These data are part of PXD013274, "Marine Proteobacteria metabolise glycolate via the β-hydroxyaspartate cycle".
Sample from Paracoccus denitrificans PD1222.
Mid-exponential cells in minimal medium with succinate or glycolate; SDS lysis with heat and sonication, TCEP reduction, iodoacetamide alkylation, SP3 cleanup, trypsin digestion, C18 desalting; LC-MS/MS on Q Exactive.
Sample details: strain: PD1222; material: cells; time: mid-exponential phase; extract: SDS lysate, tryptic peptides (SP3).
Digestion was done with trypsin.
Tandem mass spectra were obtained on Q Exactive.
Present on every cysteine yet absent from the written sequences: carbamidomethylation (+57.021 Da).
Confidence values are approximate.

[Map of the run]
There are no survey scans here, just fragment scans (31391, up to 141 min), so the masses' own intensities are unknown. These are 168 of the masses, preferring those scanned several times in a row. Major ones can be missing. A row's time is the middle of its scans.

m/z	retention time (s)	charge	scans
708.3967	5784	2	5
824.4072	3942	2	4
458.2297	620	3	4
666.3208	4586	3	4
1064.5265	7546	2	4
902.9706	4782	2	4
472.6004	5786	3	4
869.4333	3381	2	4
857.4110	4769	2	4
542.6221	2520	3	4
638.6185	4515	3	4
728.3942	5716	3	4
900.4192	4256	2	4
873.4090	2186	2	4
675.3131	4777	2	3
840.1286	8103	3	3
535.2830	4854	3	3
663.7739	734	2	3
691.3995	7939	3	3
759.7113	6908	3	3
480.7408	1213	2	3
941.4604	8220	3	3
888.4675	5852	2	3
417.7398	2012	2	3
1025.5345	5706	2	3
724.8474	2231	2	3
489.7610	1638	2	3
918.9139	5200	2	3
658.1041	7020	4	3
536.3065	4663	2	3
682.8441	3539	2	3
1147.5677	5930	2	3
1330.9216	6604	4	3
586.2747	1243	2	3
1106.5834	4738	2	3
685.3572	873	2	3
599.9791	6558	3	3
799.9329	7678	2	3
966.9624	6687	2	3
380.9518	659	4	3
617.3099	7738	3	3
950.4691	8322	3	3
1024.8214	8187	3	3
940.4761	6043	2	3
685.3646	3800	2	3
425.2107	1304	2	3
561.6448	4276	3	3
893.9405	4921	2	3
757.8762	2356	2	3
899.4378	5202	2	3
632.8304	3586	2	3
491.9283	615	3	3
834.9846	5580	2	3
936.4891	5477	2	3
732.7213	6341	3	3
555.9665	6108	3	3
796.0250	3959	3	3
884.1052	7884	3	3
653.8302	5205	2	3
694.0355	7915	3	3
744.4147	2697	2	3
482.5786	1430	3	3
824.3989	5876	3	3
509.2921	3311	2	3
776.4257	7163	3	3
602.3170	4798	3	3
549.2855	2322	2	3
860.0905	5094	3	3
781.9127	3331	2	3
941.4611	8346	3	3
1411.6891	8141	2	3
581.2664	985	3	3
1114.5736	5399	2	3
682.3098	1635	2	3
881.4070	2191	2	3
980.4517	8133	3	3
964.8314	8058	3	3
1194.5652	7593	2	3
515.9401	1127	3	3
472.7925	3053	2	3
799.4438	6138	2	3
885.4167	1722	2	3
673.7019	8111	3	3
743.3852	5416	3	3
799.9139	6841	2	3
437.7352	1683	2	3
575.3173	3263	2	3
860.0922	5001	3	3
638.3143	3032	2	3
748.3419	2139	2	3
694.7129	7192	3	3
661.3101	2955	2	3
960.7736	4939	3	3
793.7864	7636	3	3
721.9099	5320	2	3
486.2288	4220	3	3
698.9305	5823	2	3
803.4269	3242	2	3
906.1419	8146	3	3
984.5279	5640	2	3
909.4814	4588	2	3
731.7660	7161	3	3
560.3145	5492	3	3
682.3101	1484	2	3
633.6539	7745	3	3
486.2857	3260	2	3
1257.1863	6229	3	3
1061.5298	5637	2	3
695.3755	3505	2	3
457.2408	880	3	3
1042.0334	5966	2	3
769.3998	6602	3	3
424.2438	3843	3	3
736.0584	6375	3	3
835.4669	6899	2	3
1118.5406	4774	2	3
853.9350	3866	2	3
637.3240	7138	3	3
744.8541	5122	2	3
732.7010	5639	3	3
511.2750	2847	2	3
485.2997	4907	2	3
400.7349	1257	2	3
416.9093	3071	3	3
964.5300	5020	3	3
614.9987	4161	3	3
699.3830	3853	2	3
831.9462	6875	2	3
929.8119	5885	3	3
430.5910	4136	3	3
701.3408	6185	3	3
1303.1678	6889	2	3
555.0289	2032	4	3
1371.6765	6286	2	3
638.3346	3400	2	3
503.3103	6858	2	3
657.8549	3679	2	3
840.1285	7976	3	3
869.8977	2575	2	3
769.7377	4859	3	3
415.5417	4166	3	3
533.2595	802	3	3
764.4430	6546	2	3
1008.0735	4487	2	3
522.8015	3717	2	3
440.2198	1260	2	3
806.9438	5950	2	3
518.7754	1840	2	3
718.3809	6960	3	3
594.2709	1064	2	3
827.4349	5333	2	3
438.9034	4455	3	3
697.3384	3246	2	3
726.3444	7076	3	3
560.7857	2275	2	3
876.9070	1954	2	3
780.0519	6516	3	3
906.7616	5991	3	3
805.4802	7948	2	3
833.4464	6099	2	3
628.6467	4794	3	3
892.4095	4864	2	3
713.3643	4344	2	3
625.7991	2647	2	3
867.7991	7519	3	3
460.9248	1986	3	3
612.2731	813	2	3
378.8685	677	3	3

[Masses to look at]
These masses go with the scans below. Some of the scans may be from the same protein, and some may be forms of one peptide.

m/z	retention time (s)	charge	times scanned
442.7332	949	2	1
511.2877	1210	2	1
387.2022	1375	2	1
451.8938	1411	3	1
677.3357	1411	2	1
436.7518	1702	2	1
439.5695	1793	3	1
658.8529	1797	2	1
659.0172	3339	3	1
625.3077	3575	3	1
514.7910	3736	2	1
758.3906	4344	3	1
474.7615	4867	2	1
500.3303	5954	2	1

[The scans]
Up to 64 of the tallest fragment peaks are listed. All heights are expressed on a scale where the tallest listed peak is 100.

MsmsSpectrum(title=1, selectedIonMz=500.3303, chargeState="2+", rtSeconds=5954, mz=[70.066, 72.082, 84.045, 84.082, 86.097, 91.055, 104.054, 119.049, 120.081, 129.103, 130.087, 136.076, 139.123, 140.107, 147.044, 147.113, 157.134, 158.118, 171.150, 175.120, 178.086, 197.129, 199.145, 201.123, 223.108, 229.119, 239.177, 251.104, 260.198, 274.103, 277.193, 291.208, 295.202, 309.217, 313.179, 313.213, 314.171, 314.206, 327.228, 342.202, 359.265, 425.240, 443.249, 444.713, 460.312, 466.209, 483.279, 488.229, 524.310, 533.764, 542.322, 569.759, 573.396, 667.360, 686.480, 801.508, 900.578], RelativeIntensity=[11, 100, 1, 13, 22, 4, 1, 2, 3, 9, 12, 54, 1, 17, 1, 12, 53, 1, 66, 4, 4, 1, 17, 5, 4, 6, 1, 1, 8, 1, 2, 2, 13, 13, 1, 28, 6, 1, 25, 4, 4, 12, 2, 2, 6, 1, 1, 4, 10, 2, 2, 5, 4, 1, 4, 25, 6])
Shortlist:
#1 VVDLLTVLK, 0.90
Protein: Transcriptional regulator, ArsR family (Pden_4146, A1B9L6)
Fragment matches: 72.082 -> imm(V) | 84.082 -> imm(K-NH3) | 86.097 -> imm(L/I) | 129.103 -> y(1)-H2O | 130.087 -> y(1)-NH3 | 147.113 -> y(1) | 171.150 -> a(2) | 199.145 -> b(2) | 201.123 -> internal TV | 229.119 -> internal DL | 260.198 -> y(2) | 314.171 -> b(3) | 314.206 -> internal LTV | 342.202 -> internal DLL | 359.265 -> y(3) | 443.249 -> internal DLLT | 460.312 -> y(4) | 573.396 -> y(5) | 686.480 -> y(6) | 801.508 -> y(7) | 900.578 -> y(8)

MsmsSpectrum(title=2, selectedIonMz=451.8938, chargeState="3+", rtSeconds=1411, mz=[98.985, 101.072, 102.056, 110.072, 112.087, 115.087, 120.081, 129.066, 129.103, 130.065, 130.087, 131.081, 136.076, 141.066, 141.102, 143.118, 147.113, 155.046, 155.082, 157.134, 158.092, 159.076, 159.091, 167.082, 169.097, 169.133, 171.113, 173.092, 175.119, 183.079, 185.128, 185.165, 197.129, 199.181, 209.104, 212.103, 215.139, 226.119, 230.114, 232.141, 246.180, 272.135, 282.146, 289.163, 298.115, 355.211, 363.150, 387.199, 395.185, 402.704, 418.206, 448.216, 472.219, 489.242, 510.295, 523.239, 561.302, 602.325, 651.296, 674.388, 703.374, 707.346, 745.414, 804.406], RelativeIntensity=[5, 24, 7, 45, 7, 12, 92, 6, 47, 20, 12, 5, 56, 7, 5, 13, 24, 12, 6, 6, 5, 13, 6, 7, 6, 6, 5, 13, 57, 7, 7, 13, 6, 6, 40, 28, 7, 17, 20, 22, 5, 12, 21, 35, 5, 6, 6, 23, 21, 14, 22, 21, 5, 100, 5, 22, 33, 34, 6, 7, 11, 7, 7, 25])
Shortlist:
#1 AHWQQTIAENR, 0.99
Protein: Uncharacterized protein (Pden_4744, A1BBB1)
Fragment matches: 101.072 -> imm(Q) | 102.056 -> imm(E) | 110.072 -> imm(H) | 112.087 -> imm(R-NH3) | 158.092 -> y(1)-NH3 | 159.091 -> imm(W) | 175.119 -> y(1) | 209.104 -> b(2) | 272.135 -> y(2)-NH3 | 289.163 -> y(2) | 395.185 -> b(3) | 418.206 -> y(3) | 472.219 -> y(4)-NH3 | 489.242 -> y(4) | 523.239 -> b(4) | 602.325 -> y(5) | 651.296 -> b(5) | 703.374 -> y(6)

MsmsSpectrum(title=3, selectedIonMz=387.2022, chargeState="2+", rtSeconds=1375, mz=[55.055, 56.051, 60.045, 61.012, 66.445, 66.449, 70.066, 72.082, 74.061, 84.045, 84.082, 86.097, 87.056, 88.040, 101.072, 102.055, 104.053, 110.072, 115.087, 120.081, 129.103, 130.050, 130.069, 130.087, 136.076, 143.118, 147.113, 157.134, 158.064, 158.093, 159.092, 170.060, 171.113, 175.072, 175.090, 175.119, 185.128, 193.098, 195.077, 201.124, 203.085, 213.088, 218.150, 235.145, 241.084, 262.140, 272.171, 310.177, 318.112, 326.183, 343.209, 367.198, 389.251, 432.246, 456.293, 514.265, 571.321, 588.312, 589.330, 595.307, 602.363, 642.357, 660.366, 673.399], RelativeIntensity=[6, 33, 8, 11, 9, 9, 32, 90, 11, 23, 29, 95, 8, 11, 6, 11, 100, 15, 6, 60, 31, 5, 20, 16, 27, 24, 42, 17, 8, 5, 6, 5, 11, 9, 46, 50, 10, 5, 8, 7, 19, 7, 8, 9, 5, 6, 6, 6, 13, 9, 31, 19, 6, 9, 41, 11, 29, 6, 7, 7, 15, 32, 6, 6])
Shortlist:
#1 MADLPAR, 0.99
Protein: Fmu (Sun) domain protein (Pden_0594, A1AZL2)
Fragment matches: 70.066 -> imm(P) | 86.097 -> imm(L/I) | 88.040 -> imm(D) | 104.053 -> imm(M) | 158.093 -> y(1)-NH3 | 175.090 -> a(2) | 175.119 -> y(1) | 203.085 -> b(2) | 318.112 -> b(3) | 326.183 -> y(3)-NH3 | 343.209 -> y(3) | 456.293 -> y(4) | 571.321 -> y(5) | 642.357 -> y(6)

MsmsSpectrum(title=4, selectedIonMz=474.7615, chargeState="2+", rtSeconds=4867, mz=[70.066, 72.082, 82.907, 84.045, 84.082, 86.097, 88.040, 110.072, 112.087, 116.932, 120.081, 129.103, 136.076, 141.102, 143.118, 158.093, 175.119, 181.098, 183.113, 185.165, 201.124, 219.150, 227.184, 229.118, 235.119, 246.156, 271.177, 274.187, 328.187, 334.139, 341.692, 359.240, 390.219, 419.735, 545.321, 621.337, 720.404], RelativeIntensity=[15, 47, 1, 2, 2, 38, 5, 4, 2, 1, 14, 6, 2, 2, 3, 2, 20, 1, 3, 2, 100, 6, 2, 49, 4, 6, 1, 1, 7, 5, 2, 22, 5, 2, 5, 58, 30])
Shortlist:
#1 DLVFDALR, 0.98
Protein: Fmu (Sun) domain protein (Pden_0594, A1AZL2)
Fragment matches: 72.082 -> imm(V) | 86.097 -> imm(L/I) | 88.040 -> a(1) | 112.087 -> imm(R-NH3) | 120.081 -> imm(F) | 158.093 -> y(1)-NH3 | 175.119 -> y(1) | 201.124 -> a(2) | 229.118 -> b(2) | 271.177 -> y(2)-NH3 | 328.187 -> b(3) | 334.139 -> internal FDA | 359.240 -> y(3) | 621.337 -> y(5) | 720.404 -> y(6)

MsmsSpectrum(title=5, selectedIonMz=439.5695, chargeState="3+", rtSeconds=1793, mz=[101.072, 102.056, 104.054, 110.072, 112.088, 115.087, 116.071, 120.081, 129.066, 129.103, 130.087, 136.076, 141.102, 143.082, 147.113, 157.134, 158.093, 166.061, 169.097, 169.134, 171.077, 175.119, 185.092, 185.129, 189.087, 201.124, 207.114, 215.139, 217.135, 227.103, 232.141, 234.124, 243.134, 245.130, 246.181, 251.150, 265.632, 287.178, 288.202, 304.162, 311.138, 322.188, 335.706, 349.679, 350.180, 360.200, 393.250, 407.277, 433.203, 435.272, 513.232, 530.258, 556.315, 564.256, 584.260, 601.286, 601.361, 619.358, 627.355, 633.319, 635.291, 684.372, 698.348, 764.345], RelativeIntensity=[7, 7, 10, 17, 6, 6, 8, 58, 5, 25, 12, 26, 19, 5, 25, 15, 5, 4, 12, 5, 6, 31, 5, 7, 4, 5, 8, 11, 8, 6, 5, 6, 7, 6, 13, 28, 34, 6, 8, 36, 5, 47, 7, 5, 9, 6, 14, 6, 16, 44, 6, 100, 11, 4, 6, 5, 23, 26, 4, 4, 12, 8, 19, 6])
Shortlist:
#1 LHALPSPAPEER, 0.99
Protein: Uncharacterized protein (Pden_4744, A1BBB1)
Fragment matches: 102.056 -> imm(E) | 110.072 -> imm(H) | 112.088 -> imm(R-NH3) | 141.102 -> internal PA-CO | 157.134 -> internal AL-CO | 158.093 -> y(1)-NH3 | 169.097 -> internal PA | 175.119 -> y(1) | 185.092 -> internal PS | 185.129 -> internal AL | 227.103 -> internal PE | 251.150 -> b(2) | 265.632 -> y(4)++ | 304.162 -> y(2) | 322.188 -> b(3) | 349.679 -> y(6)++ | 407.277 -> a(4) | 433.203 -> y(3) | 435.272 -> b(4) | 513.232 -> y(4)-NH3 | 530.258 -> y(4) | 619.358 -> b(6) | 698.348 -> y(6)

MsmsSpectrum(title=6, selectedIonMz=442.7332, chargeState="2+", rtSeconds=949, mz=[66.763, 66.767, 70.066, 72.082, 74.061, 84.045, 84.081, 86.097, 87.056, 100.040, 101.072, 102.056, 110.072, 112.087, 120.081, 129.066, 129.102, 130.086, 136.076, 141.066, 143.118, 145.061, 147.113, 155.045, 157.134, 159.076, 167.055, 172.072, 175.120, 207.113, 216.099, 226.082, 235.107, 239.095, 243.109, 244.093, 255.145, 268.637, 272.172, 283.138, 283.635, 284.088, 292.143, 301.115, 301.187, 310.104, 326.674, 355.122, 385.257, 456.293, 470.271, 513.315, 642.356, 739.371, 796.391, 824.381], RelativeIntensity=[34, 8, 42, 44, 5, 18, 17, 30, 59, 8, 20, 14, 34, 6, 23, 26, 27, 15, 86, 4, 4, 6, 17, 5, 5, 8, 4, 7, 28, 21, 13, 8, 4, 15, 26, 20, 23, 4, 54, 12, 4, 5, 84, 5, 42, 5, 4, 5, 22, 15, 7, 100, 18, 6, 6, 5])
Shortlist:
#1 AGNEGALPR, 0.99
Protein: Uncharacterized protein (Pden_4744, A1BBB1)
Fragment matches: 70.066 -> imm(P) | 84.045 -> imm(E-H2O) | 86.097 -> imm(L/I) | 87.056 -> imm(N) | 101.072 -> a(2) | 102.056 -> imm(E) | 112.087 -> imm(R-NH3) | 129.066 -> b(2) | 175.120 -> y(1) | 226.082 -> b(3)-NH3 | 243.109 -> b(3) | 255.145 -> y(2)-NH3 | 272.172 -> y(2) | 301.115 -> internal GNE | 355.122 -> b(4)-NH3 | 385.257 -> y(3) | 456.293 -> y(4) | 513.315 -> y(5) | 642.356 -> y(6) | 739.371 -> y(7)-NH3 | 796.391 -> y(8)-NH3

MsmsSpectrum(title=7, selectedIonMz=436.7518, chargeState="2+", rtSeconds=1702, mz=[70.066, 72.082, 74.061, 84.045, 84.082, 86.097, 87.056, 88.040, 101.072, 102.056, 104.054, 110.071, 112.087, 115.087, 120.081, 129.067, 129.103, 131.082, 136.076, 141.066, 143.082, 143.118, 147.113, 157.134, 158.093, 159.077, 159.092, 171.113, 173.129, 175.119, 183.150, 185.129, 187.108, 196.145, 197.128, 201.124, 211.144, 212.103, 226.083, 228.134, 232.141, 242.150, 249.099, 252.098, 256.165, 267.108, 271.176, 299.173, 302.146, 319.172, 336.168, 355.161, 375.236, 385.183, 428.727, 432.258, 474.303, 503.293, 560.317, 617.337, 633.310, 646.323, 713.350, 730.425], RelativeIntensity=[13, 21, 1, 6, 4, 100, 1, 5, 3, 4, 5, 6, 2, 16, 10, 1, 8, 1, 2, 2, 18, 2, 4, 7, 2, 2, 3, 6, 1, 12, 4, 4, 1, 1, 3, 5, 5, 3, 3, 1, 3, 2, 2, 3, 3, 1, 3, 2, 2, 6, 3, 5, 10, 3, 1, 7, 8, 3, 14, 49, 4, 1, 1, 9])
Shortlist:
#1 AALGGALSGR, 0.99
Protein: Fmu (Sun) domain protein (Pden_0594, A1AZL2)
Fragment matches: 86.097 -> imm(L/I) | 101.072 -> internal GA-CO | 112.087 -> imm(R-NH3) | 115.087 -> a(2) | 129.067 -> internal GA | 143.082 -> b(2) | 143.118 -> internal LG-CO | 157.134 -> internal AL-CO | 158.093 -> y(1)-NH3 | 171.113 -> internal LG | 173.129 -> internal LS-CO | 175.119 -> y(1) | 185.129 -> internal AL | 201.124 -> internal LS | 228.134 -> internal LGG | 232.141 -> y(2) | 242.150 -> internal ALG | 256.165 -> b(3) | 299.173 -> internal ALGG | 302.146 -> y(3)-NH3 | 319.172 -> y(3) | 432.258 -> y(4) | 503.293 -> y(5) | 560.317 -> y(6) | 617.337 -> y(7) | 730.425 -> y(8)

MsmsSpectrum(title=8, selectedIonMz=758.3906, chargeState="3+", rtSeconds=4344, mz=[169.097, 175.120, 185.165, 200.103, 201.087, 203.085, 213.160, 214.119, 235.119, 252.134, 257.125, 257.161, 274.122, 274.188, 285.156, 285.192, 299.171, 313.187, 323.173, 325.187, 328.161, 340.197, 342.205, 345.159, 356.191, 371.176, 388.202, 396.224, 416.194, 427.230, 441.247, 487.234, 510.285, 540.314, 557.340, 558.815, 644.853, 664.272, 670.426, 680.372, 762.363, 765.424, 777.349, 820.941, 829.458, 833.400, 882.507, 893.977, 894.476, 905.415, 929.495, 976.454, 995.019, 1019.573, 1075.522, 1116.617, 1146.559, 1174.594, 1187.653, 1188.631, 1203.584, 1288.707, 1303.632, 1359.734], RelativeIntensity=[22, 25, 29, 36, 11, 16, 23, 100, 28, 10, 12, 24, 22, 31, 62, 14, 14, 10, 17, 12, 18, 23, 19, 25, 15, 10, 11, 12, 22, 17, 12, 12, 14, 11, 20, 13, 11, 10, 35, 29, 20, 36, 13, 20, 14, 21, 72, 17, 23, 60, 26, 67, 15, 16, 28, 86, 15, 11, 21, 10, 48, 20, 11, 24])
Shortlist:
#1 AAAAMAEQGIATAPHPDLPTALR, 0.90
Protein: Fmu (Sun) domain protein (Pden_0594, A1AZL2)
Fragment matches: 169.097 -> internal AP | 175.120 -> y(1) | 201.087 -> internal AE | 203.085 -> internal AM | 214.119 -> b(3) | 235.119 -> internal PH | 257.161 -> a(4) | 274.122 -> internal AAM | 285.156 -> b(4) | 299.171 -> internal QGI | 345.159 -> internal AAAM | 388.202 -> a(5) | 416.194 -> b(5) | 487.234 -> b(6) | 510.285 -> y(9)++ | 540.314 -> y(5)-NH3 | 557.340 -> y(5) | 558.815 -> y(10)++ | 644.853 -> y(12)++ | 670.426 -> y(6) | 680.372 -> y(13)++ | 765.424 -> y(15)++ | 820.941 -> y(16)-NH3++ | 829.458 -> y(16)++ | 882.507 -> y(8) | 893.977 -> y(17)++ | 894.476 -> y(17)++ isotope | 929.495 -> y(18)++ | 995.019 -> y(19)++ | 1019.573 -> y(9) | 1116.617 -> y(10) | 1187.653 -> y(11) | 1288.707 -> y(12) | 1359.734 -> y(13)

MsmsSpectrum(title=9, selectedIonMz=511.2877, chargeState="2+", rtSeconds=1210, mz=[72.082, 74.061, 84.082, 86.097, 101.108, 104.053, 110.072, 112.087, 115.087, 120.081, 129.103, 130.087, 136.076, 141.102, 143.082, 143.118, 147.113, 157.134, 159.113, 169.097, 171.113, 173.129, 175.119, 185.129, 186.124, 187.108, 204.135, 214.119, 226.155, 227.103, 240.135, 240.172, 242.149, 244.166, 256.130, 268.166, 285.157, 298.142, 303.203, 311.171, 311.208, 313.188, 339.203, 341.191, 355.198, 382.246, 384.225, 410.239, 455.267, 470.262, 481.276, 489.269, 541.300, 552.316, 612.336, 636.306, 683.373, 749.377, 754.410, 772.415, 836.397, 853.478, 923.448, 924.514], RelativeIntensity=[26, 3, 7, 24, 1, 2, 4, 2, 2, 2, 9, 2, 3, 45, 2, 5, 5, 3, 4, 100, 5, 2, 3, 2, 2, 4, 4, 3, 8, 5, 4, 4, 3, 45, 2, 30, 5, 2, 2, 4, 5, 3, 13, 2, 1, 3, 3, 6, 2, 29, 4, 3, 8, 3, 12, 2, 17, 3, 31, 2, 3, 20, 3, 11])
Shortlist:
#1 PAVAAAAPEPK, 0.90
Fragment matches: 72.082 -> imm(V) | 84.082 -> imm(K-NH3) | 101.108 -> imm(K) | 115.087 -> internal AA-CO | 129.103 -> y(1)-H2O | 130.087 -> y(1)-NH3 | 141.102 -> a(2) | 143.082 -> internal AA | 143.118 -> internal AV-CO | 147.113 -> y(1) | 169.097 -> b(2) | 171.113 -> internal AV | 214.119 -> internal AAA | 226.155 -> y(2)-H2O | 227.103 -> internal PE | 240.135 -> internal AAP | 240.172 -> a(3) | 242.149 -> internal AVA | 244.166 -> y(2) | 268.166 -> b(3) | 285.157 -> internal AAAA | 298.142 -> internal APE | 311.171 -> internal AAAP | 311.208 -> a(4) | 313.188 -> internal AVAA | 339.203 -> b(4) | 355.198 -> y(3)-H2O | 382.246 -> a(5) | 410.239 -> b(5) | 470.262 -> y(4) | 481.276 -> b(6) | 541.300 -> y(5) | 552.316 -> b(7) | 612.336 -> y(6) | 683.373 -> y(7) | 754.410 -> y(8) | 853.478 -> y(9) | 924.514 -> y(10)
Further peaks fit a co-eluting peptide: VSSLM[+15.9949]GEVGK/2 at m/z 511.76, with 187.108 -> b(2) | 204.135 -> y(2) | 303.203 -> y(3) | 489.269 -> y(5) | 636.306 -> y(6) | 923.448 -> y(9)

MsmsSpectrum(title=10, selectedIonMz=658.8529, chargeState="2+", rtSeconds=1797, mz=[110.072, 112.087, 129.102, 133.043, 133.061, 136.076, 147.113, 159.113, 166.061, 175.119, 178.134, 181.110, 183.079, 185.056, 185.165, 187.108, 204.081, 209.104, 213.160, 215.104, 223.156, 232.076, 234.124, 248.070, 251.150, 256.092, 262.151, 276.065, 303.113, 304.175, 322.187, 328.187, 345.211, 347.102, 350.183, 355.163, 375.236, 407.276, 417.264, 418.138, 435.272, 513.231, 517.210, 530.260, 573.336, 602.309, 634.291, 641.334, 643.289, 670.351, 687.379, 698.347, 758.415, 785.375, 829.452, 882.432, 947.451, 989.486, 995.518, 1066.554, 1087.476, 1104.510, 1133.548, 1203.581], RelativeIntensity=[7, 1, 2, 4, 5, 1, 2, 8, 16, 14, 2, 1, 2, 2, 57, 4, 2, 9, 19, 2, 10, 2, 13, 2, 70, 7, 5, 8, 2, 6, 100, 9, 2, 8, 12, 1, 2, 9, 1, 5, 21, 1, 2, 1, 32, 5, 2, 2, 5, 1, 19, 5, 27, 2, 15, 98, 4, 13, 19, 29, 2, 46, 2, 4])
The same neutral mass as scan 5, in a different charge state and at about the same time. Recurring here: scan 5's b(2), b(3), b(4), y(1), y(4) and y(6).
Shortlist:
#1 LHALPSPAPEER, 0.99
Protein: Uncharacterized protein (Pden_4744, A1BBB1)
Fragment matches: 110.072 -> imm(H) | 112.087 -> imm(R-NH3) | 175.119 -> y(1) | 181.110 -> internal HA-CO | 209.104 -> internal HA | 223.156 -> a(2) | 251.150 -> b(2) | 304.175 -> b(3)-H2O | 322.187 -> b(3) | 407.276 -> a(4) | 417.264 -> b(4)-H2O | 435.272 -> b(4) | 513.231 -> y(4)-NH3 | 530.260 -> y(4) | 602.309 -> y(11)++ | 698.347 -> y(6) | 785.375 -> y(7) | 882.432 -> y(8) | 995.518 -> y(9) | 1066.554 -> y(10)
Further peaks fit a co-eluting peptide: IVDCAANPTLSR/2 at m/z 658.83, with 213.160 -> b(2) | 262.151 -> y(2) | 328.187 -> b(3) | 375.236 -> y(3) | 573.336 -> y(5) | 687.379 -> y(6) | 758.415 -> y(7) | 829.452 -> y(8) | 989.486 -> y(9) | 1104.510 -> y(10) | 1203.581 -> y(11)

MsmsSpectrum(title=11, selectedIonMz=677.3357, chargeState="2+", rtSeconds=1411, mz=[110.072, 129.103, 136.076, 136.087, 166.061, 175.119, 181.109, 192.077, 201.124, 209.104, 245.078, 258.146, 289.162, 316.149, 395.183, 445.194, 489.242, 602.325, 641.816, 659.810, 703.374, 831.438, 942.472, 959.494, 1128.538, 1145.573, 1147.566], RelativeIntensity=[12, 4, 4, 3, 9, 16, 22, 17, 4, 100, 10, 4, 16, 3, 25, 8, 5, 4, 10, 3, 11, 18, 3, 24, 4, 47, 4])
Same neutral mass as scan 2, at another charge and at about the same time. Shared peaks include that scan's b(2), b(3), y(1), y(2), y(4), y(5) and y(6).
Shortlist:
#1 AHWQQTIAENR, 0.99
Protein: Uncharacterized protein (Pden_4744, A1BBB1)
Fragment matches: 110.072 -> imm(H) | 175.119 -> y(1) | 181.109 -> a(2) | 209.104 -> b(2) | 289.162 -> y(2) | 395.183 -> b(3) | 489.242 -> y(4) | 602.325 -> y(5) | 641.816 -> y(10)++ | 703.374 -> y(6) | 831.438 -> y(7) | 942.472 -> y(8)-NH3 | 959.494 -> y(8) | 1128.538 -> y(9)-NH3 | 1145.573 -> y(9)

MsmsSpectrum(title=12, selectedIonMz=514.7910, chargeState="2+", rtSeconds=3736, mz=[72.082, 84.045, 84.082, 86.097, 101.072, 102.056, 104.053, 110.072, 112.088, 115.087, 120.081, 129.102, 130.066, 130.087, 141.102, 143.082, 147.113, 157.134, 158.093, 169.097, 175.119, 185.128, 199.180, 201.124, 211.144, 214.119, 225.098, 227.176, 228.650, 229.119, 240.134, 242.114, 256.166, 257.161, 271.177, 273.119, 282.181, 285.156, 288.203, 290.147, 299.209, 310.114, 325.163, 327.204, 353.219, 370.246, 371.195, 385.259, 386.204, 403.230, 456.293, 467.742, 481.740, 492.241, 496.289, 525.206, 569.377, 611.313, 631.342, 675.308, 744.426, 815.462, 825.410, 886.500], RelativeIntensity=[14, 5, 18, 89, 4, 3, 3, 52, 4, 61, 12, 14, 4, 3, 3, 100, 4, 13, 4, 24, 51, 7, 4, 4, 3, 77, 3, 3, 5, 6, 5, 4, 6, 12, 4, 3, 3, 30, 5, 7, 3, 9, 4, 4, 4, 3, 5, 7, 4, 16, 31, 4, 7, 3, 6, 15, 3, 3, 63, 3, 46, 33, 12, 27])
Shortlist:
#1 AAAAIDILDR, 0.99
Protein: Fmu (Sun) domain protein (Pden_0594, A1AZL2)
Fragment matches: 86.097 -> imm(L/I) | 112.088 -> imm(R-NH3) | 115.087 -> a(2) | 143.082 -> b(2) | 157.134 -> internal AI-CO | 158.093 -> y(1)-NH3 | 175.119 -> y(1) | 185.128 -> internal AI | 199.180 -> internal IL-CO | 201.124 -> internal ID-CO | 214.119 -> b(3) | 227.176 -> internal IL | 229.119 -> internal ID | 256.166 -> internal AAI | 257.161 -> a(4) | 273.119 -> y(2)-NH3 | 285.156 -> b(4) | 290.147 -> y(2) | 327.204 -> internal AAAI | 371.195 -> internal AAID | 386.204 -> y(3)-NH3 | 403.230 -> y(3) | 631.342 -> y(5) | 744.426 -> y(6) | 815.462 -> y(7) | 886.500 -> y(8)

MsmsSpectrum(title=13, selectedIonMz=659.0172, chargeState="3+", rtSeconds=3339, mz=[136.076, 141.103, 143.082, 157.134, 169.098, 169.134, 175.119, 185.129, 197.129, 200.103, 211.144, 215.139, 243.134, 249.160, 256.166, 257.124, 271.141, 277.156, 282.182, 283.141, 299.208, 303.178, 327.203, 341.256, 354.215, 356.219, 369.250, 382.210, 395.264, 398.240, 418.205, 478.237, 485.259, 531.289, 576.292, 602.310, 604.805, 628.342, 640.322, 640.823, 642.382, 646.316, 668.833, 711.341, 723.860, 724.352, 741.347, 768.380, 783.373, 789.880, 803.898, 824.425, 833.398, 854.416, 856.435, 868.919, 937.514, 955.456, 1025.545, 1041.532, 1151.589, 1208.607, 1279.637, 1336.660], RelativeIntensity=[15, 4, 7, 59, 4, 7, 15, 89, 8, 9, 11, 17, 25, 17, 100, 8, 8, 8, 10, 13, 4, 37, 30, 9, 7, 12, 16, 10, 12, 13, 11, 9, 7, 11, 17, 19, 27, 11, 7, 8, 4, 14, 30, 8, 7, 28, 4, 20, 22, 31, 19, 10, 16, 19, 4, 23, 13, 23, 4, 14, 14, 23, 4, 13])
Shortlist:
#1 ALALAAQGAGPVTAHDIDAGR, 0.99
Protein: Fmu (Sun) domain protein (Pden_0594, A1AZL2)
Fragment matches: 143.082 -> internal AA | 157.134 -> a(2) | 169.134 -> internal PV-CO | 175.119 -> y(1) | 185.129 -> b(2) | 197.129 -> internal PV | 200.103 -> internal AQ | 256.166 -> b(3) | 257.124 -> internal AQG | 271.141 -> internal AAQ | 283.141 -> internal GAGP | 303.178 -> y(3) | 327.203 -> internal ALAA | 341.256 -> a(4) | 369.250 -> b(4) | 418.205 -> y(4) | 478.237 -> y(9)++ | 531.289 -> y(5) | 576.292 -> y(11)++ | 604.805 -> y(12)++ | 640.322 -> y(13)++ | 640.823 -> y(13)++ isotope | 646.316 -> y(6) | 668.833 -> y(14)++ | 723.860 -> y(15)-H2O++ | 724.352 -> y(15)-NH3++ | 768.380 -> y(16)++ | 783.373 -> y(7) | 803.898 -> y(17)++ | 854.416 -> y(8) | 955.456 -> y(9) | 1151.589 -> y(11) | 1208.607 -> y(12) | 1279.637 -> y(13) | 1336.660 -> y(14)

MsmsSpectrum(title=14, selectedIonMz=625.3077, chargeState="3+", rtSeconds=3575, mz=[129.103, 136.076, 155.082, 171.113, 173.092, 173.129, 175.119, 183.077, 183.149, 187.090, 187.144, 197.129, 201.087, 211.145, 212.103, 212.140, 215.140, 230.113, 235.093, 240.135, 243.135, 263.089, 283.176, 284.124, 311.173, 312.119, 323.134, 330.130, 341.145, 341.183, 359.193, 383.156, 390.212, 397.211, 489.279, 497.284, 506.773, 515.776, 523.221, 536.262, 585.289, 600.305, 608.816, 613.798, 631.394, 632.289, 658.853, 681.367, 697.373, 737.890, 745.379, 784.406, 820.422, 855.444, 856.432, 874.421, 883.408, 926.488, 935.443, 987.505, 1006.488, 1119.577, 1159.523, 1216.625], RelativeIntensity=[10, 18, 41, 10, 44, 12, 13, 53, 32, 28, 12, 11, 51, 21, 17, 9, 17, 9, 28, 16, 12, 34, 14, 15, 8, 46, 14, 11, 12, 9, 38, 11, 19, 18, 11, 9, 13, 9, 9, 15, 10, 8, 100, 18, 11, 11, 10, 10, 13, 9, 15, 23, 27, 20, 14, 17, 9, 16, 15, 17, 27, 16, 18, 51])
Shortlist:
#1 EAEAGTVPLADQRPPHW, 0.90
Protein: SlyX family protein (Pden_1926, A1B3C6)
Fragment matches: 173.092 -> a(2) | 183.077 -> b(2)-H2O | 201.087 -> b(2) | 212.103 -> internal AGT-H2O | 230.113 -> internal AGT | 312.119 -> b(3)-H2O | 330.130 -> b(3) | 383.156 -> b(4)-H2O | 397.211 -> internal PLAD | 536.262 -> y(4) | 600.305 -> y(10)-NH3++ | 608.816 -> y(10)++ | 681.367 -> internal PLADQR | 820.422 -> y(6) | 935.443 -> y(7) | 1006.488 -> y(8) | 1119.577 -> y(9) | 1216.625 -> y(10)

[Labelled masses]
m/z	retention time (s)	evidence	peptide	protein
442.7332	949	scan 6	AGNEGALPR	Uncharacterized protein (A1BBB1)
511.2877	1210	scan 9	PAVAAAAPEPK	-
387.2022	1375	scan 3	MADLPAR	Fmu (Sun) domain protein (A1AZL2)
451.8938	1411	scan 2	AHWQQTIAENR	Uncharacterized protein (A1BBB1)
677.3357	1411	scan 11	AHWQQTIAENR	Uncharacterized protein (A1BBB1)
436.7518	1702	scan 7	AALGGALSGR	Fmu (Sun) domain protein (A1AZL2)
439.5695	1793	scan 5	LHALPSPAPEER	Uncharacterized protein (A1BBB1)
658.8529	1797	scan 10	LHALPSPAPEER	Uncharacterized protein (A1BBB1)
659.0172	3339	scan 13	ALALAAQGAGPVTAHDIDAGR	Fmu (Sun) domain protein (A1AZL2)
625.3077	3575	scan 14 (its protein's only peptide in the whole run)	EAEAGTVPLADQRPPHW	SlyX family protein (A1B3C6) (rests on one peptide)
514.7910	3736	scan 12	AAAAIDILDR	Fmu (Sun) domain protein (A1AZL2)
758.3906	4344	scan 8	AAAAMAEQGIATAPHPDLPTALR	Fmu (Sun) domain protein (A1AZL2)
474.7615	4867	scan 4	DLVFDALR	Fmu (Sun) domain protein (A1AZL2)
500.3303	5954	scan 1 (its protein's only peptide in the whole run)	VVDLLTVLK	Transcriptional regulator, ArsR family (A1B9L6) (rests on one peptide)

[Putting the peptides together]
- Scans 2, 5, 6, 10 and 11: 3 peptides of Uncharacterized protein (Pden_4744, A1BBB1). These scans cover residues 49-60, 243-251 and 281-291 of its 413 residues.
- Scans 3, 4, 7, 8, 12 and 13: 6 peptides of Fmu (Sun) domain protein (Pden_0594, A1AZL2). These scans cover residues 7-16, 47-54, 60-69, 159-181 and 231-258 of its 383 residues.